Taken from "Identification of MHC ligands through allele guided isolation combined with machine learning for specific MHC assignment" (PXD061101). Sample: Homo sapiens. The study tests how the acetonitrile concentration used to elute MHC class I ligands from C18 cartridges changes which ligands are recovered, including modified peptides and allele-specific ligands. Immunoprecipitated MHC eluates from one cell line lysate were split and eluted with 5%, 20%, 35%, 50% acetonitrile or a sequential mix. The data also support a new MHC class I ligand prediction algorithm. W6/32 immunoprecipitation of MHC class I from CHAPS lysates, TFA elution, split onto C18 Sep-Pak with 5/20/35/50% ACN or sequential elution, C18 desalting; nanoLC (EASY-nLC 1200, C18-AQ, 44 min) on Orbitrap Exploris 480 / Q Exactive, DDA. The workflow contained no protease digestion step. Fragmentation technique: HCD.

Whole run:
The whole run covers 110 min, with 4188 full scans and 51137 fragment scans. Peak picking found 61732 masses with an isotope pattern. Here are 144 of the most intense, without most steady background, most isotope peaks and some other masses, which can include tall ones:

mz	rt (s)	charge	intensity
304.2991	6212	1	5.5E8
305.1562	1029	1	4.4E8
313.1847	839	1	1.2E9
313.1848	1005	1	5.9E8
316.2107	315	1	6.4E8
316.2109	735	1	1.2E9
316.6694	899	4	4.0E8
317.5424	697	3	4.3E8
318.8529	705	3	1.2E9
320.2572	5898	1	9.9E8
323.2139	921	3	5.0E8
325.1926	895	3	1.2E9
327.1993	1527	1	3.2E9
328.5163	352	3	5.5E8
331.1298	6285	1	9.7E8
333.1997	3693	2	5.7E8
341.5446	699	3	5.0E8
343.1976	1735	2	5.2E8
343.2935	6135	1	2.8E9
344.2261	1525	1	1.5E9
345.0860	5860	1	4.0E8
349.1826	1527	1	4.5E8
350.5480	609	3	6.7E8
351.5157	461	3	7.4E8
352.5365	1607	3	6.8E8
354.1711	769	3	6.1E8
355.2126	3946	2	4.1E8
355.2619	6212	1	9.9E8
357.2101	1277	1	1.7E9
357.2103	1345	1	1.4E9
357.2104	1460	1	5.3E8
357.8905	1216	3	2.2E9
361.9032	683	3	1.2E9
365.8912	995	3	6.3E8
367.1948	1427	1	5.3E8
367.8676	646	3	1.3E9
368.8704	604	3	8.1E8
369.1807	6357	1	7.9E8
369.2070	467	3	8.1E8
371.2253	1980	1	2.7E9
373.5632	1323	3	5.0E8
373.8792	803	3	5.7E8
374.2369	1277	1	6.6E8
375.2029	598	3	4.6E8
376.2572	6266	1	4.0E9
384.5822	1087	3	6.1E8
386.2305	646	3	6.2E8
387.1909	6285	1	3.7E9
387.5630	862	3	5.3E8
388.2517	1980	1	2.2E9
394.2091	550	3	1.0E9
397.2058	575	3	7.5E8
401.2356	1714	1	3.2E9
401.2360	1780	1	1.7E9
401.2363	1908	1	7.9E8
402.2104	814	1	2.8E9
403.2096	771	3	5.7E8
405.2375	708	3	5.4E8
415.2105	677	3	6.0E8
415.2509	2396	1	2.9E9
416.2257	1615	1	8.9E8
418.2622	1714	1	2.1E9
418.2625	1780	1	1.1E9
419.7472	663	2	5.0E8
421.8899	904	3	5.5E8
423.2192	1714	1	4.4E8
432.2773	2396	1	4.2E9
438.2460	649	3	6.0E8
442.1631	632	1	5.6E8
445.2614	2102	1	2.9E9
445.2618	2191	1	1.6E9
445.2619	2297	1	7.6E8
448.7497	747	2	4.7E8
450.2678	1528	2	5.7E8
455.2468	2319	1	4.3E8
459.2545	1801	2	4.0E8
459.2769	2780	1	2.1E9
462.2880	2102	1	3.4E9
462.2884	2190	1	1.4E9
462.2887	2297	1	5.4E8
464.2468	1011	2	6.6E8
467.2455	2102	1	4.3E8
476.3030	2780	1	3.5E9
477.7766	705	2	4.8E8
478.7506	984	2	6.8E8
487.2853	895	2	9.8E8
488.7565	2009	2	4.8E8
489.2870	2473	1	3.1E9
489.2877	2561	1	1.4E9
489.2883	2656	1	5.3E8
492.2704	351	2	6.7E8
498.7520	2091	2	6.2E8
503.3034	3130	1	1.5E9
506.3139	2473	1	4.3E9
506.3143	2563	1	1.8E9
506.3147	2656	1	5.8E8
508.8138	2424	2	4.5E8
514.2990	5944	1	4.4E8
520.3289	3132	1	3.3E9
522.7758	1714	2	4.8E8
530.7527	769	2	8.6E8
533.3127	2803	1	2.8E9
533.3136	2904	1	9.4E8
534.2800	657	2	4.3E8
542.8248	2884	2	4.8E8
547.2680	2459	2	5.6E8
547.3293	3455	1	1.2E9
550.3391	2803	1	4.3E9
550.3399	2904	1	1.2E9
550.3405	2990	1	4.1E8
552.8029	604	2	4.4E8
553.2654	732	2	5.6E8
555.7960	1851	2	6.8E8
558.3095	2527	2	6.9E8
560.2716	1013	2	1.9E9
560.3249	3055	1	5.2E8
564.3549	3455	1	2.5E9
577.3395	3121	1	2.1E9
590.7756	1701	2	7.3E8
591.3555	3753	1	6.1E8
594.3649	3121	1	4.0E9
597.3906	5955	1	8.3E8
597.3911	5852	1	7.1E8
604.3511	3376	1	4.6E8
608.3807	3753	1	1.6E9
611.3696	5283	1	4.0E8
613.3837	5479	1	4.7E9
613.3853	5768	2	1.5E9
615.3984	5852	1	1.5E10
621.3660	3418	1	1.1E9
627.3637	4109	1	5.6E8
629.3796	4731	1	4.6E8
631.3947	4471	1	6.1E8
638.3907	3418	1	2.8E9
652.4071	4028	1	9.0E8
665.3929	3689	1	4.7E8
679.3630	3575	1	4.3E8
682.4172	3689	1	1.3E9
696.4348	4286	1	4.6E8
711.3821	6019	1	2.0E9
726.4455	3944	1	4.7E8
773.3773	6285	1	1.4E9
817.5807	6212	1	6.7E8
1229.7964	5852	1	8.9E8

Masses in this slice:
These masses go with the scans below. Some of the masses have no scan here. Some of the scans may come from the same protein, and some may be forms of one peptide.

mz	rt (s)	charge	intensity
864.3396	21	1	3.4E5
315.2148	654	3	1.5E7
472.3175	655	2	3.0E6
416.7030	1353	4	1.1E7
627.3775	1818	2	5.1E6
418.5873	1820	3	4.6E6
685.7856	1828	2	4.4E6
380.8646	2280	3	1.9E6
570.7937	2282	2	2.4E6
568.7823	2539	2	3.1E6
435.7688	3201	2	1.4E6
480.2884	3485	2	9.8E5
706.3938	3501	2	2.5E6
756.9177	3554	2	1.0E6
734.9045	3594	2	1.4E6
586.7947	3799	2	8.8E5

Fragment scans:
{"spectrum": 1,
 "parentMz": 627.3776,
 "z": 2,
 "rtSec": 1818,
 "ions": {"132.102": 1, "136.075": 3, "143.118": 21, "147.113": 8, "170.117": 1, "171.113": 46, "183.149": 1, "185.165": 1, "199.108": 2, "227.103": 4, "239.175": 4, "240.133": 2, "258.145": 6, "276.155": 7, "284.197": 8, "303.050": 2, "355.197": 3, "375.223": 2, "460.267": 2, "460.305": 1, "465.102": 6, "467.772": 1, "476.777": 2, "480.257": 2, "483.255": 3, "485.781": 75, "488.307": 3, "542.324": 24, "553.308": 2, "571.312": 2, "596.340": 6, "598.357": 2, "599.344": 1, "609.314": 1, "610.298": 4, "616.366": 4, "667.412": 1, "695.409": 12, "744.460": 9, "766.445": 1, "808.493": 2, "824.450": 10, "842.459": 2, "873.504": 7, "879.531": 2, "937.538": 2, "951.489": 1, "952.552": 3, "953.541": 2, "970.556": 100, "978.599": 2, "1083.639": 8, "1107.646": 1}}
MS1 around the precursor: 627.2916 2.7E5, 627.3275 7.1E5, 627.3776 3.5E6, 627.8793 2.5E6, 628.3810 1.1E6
Annotation: a2+ at 143.118, y1+ at 147.113, b2+ at 171.113, internal PE-CO at 199.108, internal PE at 227.103, y2-H2O+ at 258.145, y2+ at 276.155, b3+ at 284.197, internal PEK at 355.197, y3+ at 375.223, y8-H2O++ at 476.777, internal PEKQ at 483.255, y8++ at 485.781, y4+ at 488.307, y9++ at 542.324, internal PEKQL at 596.340, y5-H2O+ at 598.357, y5-NH3+ at 599.344, y5+ at 616.366, internal PEKQLV at 695.409, y6+ at 744.460, b7+ at 766.445, y7+ at 873.504, b8+ at 879.531, y8-H2O+ at 952.552, y8+ at 970.556, b9+ at 978.599, y9+ at 1083.639, b10+ at 1107.646
Peptide matches:
  AVIPEKQLVEK, probability 0.99
Protein: Zinc finger protein 292 (ZNF292, O60281)

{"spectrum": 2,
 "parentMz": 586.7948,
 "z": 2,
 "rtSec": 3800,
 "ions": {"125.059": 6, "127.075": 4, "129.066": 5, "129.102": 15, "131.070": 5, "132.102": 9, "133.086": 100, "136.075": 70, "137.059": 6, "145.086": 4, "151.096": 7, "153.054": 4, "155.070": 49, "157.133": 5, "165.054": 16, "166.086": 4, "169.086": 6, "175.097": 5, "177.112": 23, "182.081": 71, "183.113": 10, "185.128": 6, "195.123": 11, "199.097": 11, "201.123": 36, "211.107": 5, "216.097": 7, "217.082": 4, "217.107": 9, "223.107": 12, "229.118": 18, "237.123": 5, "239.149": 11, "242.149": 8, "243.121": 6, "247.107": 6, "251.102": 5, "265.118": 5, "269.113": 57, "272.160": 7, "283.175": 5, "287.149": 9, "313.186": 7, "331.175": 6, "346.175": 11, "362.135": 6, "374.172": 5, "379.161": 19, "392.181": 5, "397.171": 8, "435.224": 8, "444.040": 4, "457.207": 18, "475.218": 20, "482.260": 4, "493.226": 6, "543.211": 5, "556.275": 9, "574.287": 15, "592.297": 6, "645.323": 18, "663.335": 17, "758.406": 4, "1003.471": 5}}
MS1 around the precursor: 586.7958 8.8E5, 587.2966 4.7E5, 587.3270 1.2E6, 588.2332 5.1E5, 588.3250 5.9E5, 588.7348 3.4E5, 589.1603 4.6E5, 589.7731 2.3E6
Annotation: immonium Y at 136.075, internal AI-CO at 157.133, y1+ at 182.081, internal AI at 185.128, a2+ at 201.123, b2-H2O+ at 211.107, internal QS at 216.097, b2+ at 229.118, internal YT-CO at 237.123, internal IQ at 242.149, internal YT-H2O at 247.107, y2-H2O+ at 251.102, internal YT at 265.118, y2+ at 269.113, internal TVA at 272.160, internal AIQ at 313.186, b3-H2O+ at 374.172, y3-H2O+ at 379.161, b3+ at 392.181, y3+ at 397.171, internal YTVA at 435.224, b4-H2O+ at 475.218, b4+ at 493.226, b5-H2O+ at 574.287, b5+ at 592.297, b6-H2O+ at 645.323, b6+ at 663.335, b7-H2O+ at 758.406
Peptide matches:
  EVYTVAIQSY, probability 0.99
Protein: Zinc finger protein 292 (ZNF292, O60281)

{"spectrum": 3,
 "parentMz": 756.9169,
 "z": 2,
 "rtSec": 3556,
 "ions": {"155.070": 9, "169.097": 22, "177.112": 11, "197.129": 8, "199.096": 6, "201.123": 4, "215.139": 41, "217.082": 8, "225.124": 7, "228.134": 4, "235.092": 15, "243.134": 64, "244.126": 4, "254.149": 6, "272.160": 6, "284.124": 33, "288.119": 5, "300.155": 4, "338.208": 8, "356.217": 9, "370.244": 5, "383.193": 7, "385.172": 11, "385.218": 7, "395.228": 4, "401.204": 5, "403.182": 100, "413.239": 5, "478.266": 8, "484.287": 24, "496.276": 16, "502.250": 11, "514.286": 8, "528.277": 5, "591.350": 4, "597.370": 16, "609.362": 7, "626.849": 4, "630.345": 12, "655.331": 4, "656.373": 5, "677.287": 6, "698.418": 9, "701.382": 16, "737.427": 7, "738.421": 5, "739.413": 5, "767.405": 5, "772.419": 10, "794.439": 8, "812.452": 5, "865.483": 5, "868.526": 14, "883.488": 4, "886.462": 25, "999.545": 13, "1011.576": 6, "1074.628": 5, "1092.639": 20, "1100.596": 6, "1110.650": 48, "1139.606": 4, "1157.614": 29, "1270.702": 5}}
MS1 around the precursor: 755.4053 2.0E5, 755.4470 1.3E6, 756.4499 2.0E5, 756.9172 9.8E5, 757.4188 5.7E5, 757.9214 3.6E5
Annotation: internal PA at 169.097, internal VP at 197.129, a2+ at 215.139, y2-H2O+ at 217.082, b2-H2O+ at 225.124, internal LN at 228.134, y2+ at 235.092, b2+ at 243.134, internal IGT-H2O at 254.149, internal IGT at 272.160, internal PAD at 284.124, y3-H2O+ at 288.119, b3-H2O+ at 338.208, b3+ at 356.217, internal AAKV at 370.244, internal VPAD at 383.193, y4-H2O+ at 385.172, internal NAAK at 385.218, b4-H2O+ at 395.228, y4+ at 403.182, b4+ at 413.239, b5-H2O+ at 496.276, y5+ at 502.250, b5+ at 514.286, b6-H2O+ at 609.362, y13-H2O++ at 626.849, y6+ at 630.345, y7+ at 701.382, y8+ at 772.419, b8-H2O+ at 794.439, b8+ at 812.452, b9-H2O+ at 865.483, b9+ at 883.488, y9+ at 886.462, y10+ at 999.545, b10+ at 1011.576, b11-H2O+ at 1092.639, y11+ at 1100.596, b11+ at 1110.650, y12-H2O+ at 1139.606, y12+ at 1157.614, y13+ at 1270.702
Peptide matches:
  ELIGTLNAAKVPADT, probability 0.99
Protein: Triosephosphate isomerase (TPI1, P60174)

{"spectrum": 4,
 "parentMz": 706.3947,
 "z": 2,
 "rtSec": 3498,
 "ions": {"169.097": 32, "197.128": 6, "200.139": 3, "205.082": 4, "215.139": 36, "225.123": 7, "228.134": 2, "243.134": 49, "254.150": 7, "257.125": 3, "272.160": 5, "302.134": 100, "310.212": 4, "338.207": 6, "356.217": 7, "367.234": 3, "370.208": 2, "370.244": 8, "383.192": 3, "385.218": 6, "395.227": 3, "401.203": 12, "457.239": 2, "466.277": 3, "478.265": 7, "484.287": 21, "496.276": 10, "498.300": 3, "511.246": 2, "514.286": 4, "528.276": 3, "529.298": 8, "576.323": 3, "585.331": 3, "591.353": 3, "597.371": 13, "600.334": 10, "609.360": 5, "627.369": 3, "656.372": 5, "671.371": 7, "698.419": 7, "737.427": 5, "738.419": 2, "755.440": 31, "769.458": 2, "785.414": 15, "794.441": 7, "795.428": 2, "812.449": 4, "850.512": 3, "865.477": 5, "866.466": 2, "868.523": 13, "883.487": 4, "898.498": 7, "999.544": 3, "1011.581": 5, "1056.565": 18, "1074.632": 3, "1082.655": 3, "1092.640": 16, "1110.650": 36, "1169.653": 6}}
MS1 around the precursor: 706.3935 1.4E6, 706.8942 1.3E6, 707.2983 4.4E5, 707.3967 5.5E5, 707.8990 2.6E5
Compared with scan 3, the neutral mass is about 101.04 Da lighter. Recurring here: that scan's b2+, b3+, b5+, b8+, b9+, b10+ and b11+. Moved by the same mass: scan 3's y4+ to 302.134 (y3+ here), y5+ to 401.203 (y4+ here), y6+ to 529.298 (y5+ here), y7+ to 600.334 (y6+ here), y8+ to 671.371 (y7+ here).
Annotation: internal PA at 169.097, internal VP at 197.128, internal AK at 200.139, y2+ at 205.082, a2+ at 215.139, b2-H2O+ at 225.123, internal LN at 228.134, b2+ at 243.134, internal IGT-H2O at 254.150, internal NAA at 257.125, internal IGT at 272.160, y3+ at 302.134, b3-H2O+ at 338.207, b3+ at 356.217, internal LNAA at 370.208, internal AAKV at 370.244, y4-H2O+ at 383.192, internal NAAK at 385.218, b4-H2O+ at 395.227, y4+ at 401.203, b5-H2O+ at 496.276, b5+ at 514.286, y5+ at 529.298, y12-H2O++ at 576.323, y12++ at 585.331, y6+ at 600.334, b6-H2O+ at 609.360, b6+ at 627.369, y7+ at 671.371, y8+ at 785.414, b8-H2O+ at 794.441, b8-NH3+ at 795.428, b8+ at 812.449, b9-H2O+ at 865.477, b9-NH3+ at 866.466, b9+ at 883.487, y9+ at 898.498, y10+ at 999.544, b10+ at 1011.581, y11+ at 1056.565, a11+ at 1082.655, b11-H2O+ at 1092.640, b11+ at 1110.650, y12+ at 1169.653
Peptide matches:
  ELIGTLNAAKVPAD, probability 0.99
Protein: Triosephosphate isomerase (TPI1, P60174)

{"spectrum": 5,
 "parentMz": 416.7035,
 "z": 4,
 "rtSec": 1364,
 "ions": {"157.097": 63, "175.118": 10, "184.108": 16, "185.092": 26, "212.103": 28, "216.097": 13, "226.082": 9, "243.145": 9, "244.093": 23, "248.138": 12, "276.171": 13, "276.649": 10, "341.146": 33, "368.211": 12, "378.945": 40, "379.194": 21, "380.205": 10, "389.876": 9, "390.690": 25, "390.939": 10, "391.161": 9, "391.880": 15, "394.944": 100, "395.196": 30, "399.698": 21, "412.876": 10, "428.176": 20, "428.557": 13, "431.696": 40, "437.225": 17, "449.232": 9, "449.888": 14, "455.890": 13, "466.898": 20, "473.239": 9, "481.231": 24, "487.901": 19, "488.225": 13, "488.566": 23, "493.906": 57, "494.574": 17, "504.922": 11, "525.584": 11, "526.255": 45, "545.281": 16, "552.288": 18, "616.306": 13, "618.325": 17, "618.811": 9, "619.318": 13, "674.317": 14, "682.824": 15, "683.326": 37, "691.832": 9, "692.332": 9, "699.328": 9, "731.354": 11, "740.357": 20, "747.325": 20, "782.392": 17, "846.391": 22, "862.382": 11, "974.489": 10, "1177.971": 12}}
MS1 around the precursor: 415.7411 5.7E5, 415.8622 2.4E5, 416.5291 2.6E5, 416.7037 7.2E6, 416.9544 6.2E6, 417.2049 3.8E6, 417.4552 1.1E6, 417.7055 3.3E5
Annotation: a2+ at 157.097, b2+ at 185.092, internal GGK at 243.145, y5++ at 248.138, y6++ at 276.649, internal PNE at 341.146, internal HGGK at 380.205, internal NEF at 391.161, y14++++ at 394.944, y14++++ iso1 at 395.196, y8-CH4SO++ at 399.698, y11+++ at 412.876, b4+ at 428.176, y8++ at 431.696, y9-CH4SO++ at 449.232, y12+++ at 455.890, y9++ at 481.231, y13+++ at 493.906, y14+++ at 526.255, y10++ at 545.281, y6+ at 552.288, internal PNEFK at 616.306, y11++ at 618.811, y11++ iso1 at 619.318, y12++ at 683.326, y7+ at 699.328, y13-H2O++ at 731.354, y13++ at 740.357, y8+ at 862.382
Peptide matches:
  SPNEFKVYM[Oxidation]GHGGKP, probability 0.99
Protein: Cytosolic non-specific dipeptidase (CNDP2, Q96KP4)

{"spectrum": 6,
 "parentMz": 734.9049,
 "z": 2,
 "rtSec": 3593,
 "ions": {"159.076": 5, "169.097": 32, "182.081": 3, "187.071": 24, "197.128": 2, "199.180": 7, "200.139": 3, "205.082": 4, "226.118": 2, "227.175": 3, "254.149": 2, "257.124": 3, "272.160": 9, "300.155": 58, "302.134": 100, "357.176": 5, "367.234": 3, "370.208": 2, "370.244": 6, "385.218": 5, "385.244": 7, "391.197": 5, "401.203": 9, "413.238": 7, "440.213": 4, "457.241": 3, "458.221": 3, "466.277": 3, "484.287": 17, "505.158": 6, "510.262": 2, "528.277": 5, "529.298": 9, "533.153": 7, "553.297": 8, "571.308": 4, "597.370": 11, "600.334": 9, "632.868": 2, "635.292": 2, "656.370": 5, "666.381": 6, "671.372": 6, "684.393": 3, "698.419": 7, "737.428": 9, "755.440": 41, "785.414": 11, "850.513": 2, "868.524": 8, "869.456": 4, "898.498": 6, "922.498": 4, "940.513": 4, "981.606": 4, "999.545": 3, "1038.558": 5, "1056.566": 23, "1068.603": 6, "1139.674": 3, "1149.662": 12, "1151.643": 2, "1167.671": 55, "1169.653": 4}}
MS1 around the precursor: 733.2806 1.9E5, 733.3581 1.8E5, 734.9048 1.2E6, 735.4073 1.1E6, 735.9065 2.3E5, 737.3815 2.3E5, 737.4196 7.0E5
Compared with scan 4, the neutral mass is about 57.02 Da heavier. The peaks in common include that scan's y5+, y6+, y7+, y8+, y9+, y10+, y11+ and y12+. Moved by the same mass: scan 4's b2+ to 300.155 (b3+ here), b3+ to 413.238 (b4+ here), b5+ to 571.308 (b6+ here), b6+ to 684.393 (b7+ here), b9+ to 940.513 (b10+ here).
Annotation: a2+ at 159.076, internal PA at 169.097, b2+ at 187.071, internal VP at 197.128, internal LI-CO at 199.180, internal AK at 200.139, y2+ at 205.082, internal LI at 227.175, internal NAA at 257.124, a3+ at 272.160, b3+ at 300.155, y3+ at 302.134, internal LNAA at 370.208, internal AAKV at 370.244, internal NAAK at 385.218, a4+ at 385.244, y4+ at 401.203, b4+ at 413.238, y5+ at 529.298, b6-H2O+ at 553.297, b6+ at 571.308, y6+ at 600.334, b13++ at 632.868, b7-H2O+ at 666.381, y7+ at 671.372, b7+ at 684.393, y8+ at 785.414, y9+ at 898.498, b10-H2O+ at 922.498, b10+ at 940.513, y10+ at 999.545, y11-H2O+ at 1038.558, y11+ at 1056.566, b11+ at 1068.603, a12+ at 1139.674, b12-H2O+ at 1149.662, y12-H2O+ at 1151.643, b12+ at 1167.671, y12+ at 1169.653
Peptide matches:
  GELIGTLNAAKVPAD, probability 0.99
Protein: Triosephosphate isomerase (TPI1, P60174)

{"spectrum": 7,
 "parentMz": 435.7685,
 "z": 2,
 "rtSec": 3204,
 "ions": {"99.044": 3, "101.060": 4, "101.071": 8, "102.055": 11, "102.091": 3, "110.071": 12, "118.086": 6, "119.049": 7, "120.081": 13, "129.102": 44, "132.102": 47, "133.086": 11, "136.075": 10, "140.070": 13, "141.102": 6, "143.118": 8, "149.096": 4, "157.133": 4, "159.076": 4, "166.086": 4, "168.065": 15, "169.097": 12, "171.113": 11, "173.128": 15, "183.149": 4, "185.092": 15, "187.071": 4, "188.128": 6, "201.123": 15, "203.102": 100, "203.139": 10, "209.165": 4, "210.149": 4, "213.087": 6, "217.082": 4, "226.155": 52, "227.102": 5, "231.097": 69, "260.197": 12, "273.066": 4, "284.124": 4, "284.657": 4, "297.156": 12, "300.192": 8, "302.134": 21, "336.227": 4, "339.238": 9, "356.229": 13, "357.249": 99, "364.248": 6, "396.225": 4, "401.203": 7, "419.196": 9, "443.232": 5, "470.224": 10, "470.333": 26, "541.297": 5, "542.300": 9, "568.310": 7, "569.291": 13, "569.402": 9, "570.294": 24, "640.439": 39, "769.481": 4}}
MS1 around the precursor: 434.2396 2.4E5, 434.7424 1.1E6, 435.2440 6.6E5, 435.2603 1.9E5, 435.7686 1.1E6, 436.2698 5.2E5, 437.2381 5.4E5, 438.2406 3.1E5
Annotation: immonium E at 102.055, y1+ at 132.102, internal AV-CO at 143.118, internal AV at 171.113, a2+ at 203.102, b2-H2O+ at 213.087, internal PK at 226.155, b2+ at 231.097, y2+ at 260.197, b3-H2O+ at 284.124, b3+ at 302.134, y3-H2O+ at 339.238, y3+ at 357.249, b4+ at 401.203, y4+ at 470.333, y5+ at 569.402, y6+ at 640.439, y7+ at 769.481
Peptide matches:
  TEAVLPKL, probability 0.99
Protein: Protein NipSnap homolog 1 (NIPSNAP1, Q9BPW8)

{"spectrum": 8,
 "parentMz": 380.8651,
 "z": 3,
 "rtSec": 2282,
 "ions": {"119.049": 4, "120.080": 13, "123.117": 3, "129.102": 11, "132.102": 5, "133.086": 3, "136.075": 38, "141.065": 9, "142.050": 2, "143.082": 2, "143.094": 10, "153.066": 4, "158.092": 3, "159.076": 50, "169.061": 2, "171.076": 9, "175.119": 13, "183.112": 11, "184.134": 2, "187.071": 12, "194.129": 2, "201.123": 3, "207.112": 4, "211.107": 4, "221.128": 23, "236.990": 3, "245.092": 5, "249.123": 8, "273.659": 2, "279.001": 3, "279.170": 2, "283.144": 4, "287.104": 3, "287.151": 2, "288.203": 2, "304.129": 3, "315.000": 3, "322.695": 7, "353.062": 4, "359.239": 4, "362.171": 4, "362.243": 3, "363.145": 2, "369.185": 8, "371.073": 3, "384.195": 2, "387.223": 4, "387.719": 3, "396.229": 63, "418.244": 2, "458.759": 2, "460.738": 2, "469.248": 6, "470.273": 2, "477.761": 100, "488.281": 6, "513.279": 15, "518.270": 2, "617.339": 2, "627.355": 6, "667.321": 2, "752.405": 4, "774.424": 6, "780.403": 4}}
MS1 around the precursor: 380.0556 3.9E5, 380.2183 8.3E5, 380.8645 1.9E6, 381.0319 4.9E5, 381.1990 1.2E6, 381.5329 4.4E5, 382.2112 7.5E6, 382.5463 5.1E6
Annotation: immonium F at 120.080, immonium Y at 136.075, y1-NH3+ at 158.092, a2+ at 159.076, b2-H2O+ at 169.061, y1+ at 175.119, b2+ at 187.071, y2+ at 288.203, y5++ at 322.695, y3+ at 359.239, y6-H2O++ at 387.223, y6-NH3++ at 387.719, y6++ at 396.229, y7-NH3++ at 469.248, y4-H2O+ at 470.273, y7++ at 477.761, y4+ at 488.281, y8++ at 513.279, y5-NH3+ at 627.355, y6-NH3+ at 774.424
Peptide matches:
  DAYFREALR, probability 0.99
Protein: SWI/SNF-related matrix-associated actin-dependent regulator of chromatin subfamily A member 5 (SMARCA5, O60264) (or a close relative)

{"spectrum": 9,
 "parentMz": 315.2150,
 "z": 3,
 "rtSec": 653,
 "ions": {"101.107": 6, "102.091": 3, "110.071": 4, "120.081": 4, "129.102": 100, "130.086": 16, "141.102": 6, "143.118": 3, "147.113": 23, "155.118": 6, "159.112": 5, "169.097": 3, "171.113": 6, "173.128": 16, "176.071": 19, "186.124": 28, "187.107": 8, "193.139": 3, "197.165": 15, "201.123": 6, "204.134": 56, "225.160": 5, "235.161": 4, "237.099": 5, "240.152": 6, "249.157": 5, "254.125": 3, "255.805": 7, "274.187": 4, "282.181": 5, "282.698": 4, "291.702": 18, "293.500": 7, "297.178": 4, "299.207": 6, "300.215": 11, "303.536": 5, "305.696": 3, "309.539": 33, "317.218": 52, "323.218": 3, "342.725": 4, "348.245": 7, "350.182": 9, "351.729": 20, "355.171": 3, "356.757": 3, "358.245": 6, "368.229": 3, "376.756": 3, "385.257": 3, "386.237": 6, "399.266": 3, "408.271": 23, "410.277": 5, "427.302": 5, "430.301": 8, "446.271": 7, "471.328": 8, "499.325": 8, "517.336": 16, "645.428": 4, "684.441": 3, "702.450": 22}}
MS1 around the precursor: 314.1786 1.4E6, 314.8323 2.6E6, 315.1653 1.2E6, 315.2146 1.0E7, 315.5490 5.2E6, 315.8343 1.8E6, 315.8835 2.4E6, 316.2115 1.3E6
Annotation: a1+ at 101.107, y1-H2O+ at 129.102, y1-NH3+ at 130.086, b3-H2O++ at 141.102, internal IG-CO at 143.118, y1+ at 147.113, y3++ at 159.112, internal IG at 171.113, internal SI-CO at 173.128, y2-H2O+ at 186.124, y2-NH3+ at 187.107, internal SI at 201.123, y2+ at 204.134, b2-NH3+ at 225.160, b5-NH3++ at 249.157, b3-NH3+ at 282.181, b3+ at 299.207, b6-NH3++ at 305.696, parent-NH3+++ at 309.539, y3+ at 317.218, y6++ at 323.218, y7-H2O++ at 342.725, y7++ at 351.729, internal IGKS at 386.237, b8++ at 399.266, y8++ at 408.271, b4-NH3+ at 410.277, b4+ at 427.302, y4+ at 430.301, y5-H2O+ at 499.325, y5+ at 517.336, y6+ at 645.428, y7-H2O+ at 684.441, y7+ at 702.450
Peptide matches:
  KIGKSILGK, probability 0.99
Protein: Eukaryotic elongation factor 2 kinase (EEF2K, O00418)

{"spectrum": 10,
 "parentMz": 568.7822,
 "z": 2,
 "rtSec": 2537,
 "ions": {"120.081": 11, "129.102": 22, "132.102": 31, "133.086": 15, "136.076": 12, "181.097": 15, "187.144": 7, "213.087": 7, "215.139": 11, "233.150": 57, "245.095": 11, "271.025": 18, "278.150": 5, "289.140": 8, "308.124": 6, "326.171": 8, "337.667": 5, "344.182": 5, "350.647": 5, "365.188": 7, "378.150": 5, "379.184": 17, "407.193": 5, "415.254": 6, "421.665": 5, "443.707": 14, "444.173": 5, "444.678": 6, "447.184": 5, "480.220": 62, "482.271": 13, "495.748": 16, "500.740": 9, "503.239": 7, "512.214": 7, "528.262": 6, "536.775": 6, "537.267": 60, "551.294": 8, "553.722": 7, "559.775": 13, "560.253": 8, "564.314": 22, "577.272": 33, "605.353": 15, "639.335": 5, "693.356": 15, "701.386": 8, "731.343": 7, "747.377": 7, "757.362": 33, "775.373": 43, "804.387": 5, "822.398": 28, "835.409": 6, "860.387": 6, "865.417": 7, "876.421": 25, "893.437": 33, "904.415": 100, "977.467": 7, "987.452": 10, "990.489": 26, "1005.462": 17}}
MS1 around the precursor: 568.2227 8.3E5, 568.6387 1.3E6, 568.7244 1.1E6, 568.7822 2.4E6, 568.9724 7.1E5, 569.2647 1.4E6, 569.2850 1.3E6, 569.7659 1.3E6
Annotation: y1+ at 132.102, a2+ at 181.097, internal DP at 213.087, y2-H2O+ at 215.139, y2+ at 233.150, b5++ at 289.140, b6++ at 337.667, y3-H2O+ at 344.182, b7-H2O++ at 379.184, b8-H2O++ at 443.707, b4+ at 480.220, b9++ at 503.239, parent-H2O++ at 559.775, b5+ at 577.272, y6-H2O+ at 639.335, a7+ at 747.377, b7-H2O+ at 757.362, b7+ at 775.373, a8+ at 876.421, b8+ at 904.415, a9+ at 977.467, b9-H2O+ at 987.452, b9+ at 1005.462
Peptide matches:
  [Gln->pyro-Glu]-QPRDPPTETL, probability 0.99
Protein: FK506-binding protein-like (FKBPL, Q9UIM3)
Likely interfering peptide: M[Oxidation]PAEEFREL, 2+, precursor 569.27. Ions: b2+ at 245.095, y4+ at 564.314, y5+ at 693.356, y6+ at 822.398, y7+ at 893.437, y8+ at 990.489

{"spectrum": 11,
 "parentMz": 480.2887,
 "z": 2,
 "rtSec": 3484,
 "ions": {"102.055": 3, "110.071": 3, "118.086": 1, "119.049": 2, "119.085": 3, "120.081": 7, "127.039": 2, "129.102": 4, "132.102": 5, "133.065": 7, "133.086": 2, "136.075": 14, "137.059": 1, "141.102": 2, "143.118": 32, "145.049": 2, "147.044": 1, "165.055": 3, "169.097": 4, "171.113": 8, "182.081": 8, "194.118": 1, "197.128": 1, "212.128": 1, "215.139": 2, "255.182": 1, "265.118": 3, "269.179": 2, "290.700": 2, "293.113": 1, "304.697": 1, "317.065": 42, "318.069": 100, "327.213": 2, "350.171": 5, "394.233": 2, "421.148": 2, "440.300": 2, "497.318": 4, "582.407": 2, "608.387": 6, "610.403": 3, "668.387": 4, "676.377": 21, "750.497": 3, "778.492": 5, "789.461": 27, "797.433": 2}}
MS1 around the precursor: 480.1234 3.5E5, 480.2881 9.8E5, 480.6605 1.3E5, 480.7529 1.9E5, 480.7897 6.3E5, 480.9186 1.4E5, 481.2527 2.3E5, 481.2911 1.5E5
Annotation: immonium Y at 136.075, a2+ at 143.118, b2+ at 171.113, y1+ at 182.081, internal IGR at 327.213, y3+ at 350.171, internal IIGR at 440.300, b5+ at 497.318, a6+ at 582.407, b6+ at 610.403, y6+ at 676.377, a8+ at 750.497, b8+ at 778.492, y7+ at 789.461
Peptide matches:
  GIIGRIPAY, probability 0.95
Protein: Cadherin EGF LAG seven-pass G-type receptor 3 (CELSR3, Q9NYQ7)

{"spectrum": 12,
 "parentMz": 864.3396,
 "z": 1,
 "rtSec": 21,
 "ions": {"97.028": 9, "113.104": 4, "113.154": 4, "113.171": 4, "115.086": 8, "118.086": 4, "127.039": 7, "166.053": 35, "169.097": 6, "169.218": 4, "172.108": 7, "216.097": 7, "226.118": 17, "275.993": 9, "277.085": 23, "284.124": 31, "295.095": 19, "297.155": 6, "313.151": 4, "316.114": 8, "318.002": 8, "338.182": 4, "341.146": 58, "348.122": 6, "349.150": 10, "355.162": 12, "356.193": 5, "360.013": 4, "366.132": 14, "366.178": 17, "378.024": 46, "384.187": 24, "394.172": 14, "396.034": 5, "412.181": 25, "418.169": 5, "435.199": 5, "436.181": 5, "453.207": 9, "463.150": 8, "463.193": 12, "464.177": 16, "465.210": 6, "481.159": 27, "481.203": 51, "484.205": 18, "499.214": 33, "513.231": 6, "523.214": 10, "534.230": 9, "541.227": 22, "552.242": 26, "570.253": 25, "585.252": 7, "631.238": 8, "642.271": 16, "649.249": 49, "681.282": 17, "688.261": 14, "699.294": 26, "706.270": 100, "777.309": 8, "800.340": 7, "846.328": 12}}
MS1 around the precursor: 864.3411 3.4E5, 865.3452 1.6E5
Annotation: y1+ at 166.053, internal PA at 169.097, b3+ at 216.097, internal AGP at 226.118, y2-H2O+ at 277.085, internal PAD at 284.124, y2+ at 295.095, internal AGPA at 297.155, b4+ at 313.151, internal DAE at 316.114, internal GPAD at 341.146, y3-H2O+ at 348.122, internal PADA at 355.162, a5+ at 356.193, y3+ at 366.132, b5-H2O+ at 366.178, b5+ at 384.187, y4-H2O+ at 463.150, y4+ at 481.159, b6-H2O+ at 481.203, internal PADAE at 484.205, b6+ at 499.214, b7-H2O+ at 552.242, b7+ at 570.253, y6-CH4SO+ at 585.252, y6-H2O+ at 631.238, y7-CH4SO+ at 642.271, y6+ at 649.249, b8-H2O+ at 681.282, y7-H2O+ at 688.261, b8+ at 699.294, y7+ at 706.270, y8+ at 777.309, parent-CH4SO+ at 800.340, parent-H2O+ at 846.328
Peptide matches:
  SAGPADAEM[Oxidation], probability 0.99
Protein: SWI/SNF-related matrix-associated actin-dependent regulator of chromatin subfamily A member 5 (SMARCA5, O60264)

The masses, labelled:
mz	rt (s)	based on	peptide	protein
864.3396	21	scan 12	SAGPADAEM[Oxidation]	SMARCA5
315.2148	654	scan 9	KIGKSILGK	EEF2K
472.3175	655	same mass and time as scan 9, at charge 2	KIGKSILGK	EEF2K
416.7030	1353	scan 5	SPNEFKVYM[Oxidation]GHGGKP	CNDP2
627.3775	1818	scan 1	AVIPEKQLVEK	ZNF292
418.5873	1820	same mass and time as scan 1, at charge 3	AVIPEKQLVEK	ZNF292
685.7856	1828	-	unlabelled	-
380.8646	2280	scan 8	DAYFREALR	SMARCA5 (or a close relative)
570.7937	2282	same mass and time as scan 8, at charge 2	DAYFREALR	SMARCA5 (or a close relative)
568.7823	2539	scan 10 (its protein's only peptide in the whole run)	[Gln->pyro-Glu]-QPRDPPTETL	FKBPL (rests on one peptide)
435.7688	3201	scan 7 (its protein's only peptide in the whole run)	TEAVLPKL	NIPSNAP1 (rests on one peptide)
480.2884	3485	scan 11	GIIGRIPAY	CELSR3
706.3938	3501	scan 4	ELIGTLNAAKVPAD	TPI1
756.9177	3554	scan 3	ELIGTLNAAKVPADT	TPI1
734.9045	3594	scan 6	GELIGTLNAAKVPAD	TPI1
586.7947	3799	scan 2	EVYTVAIQSY	ZNF292

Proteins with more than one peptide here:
- Scans 1 and 2: 2 peptides of Zinc finger protein 292 (ZNF292, O60281). These scans cover residues 76-85 and 2037-2047 of its 2723 residues.
- Scans 3, 4 and 6: 3 peptides of Triosephosphate isomerase (TPI1, P60174). These scans cover residues 23-38 of its 249 residues.
- Scans 8 and 12: 2 peptides of SWI/SNF-related matrix-associated actin-dependent regulator of chromatin subfamily A member 5 (SMARCA5, O60264). These scans cover residues 50-58 and 745-753 of its 1052 residues. 1 of the peptides could also come from a close relative.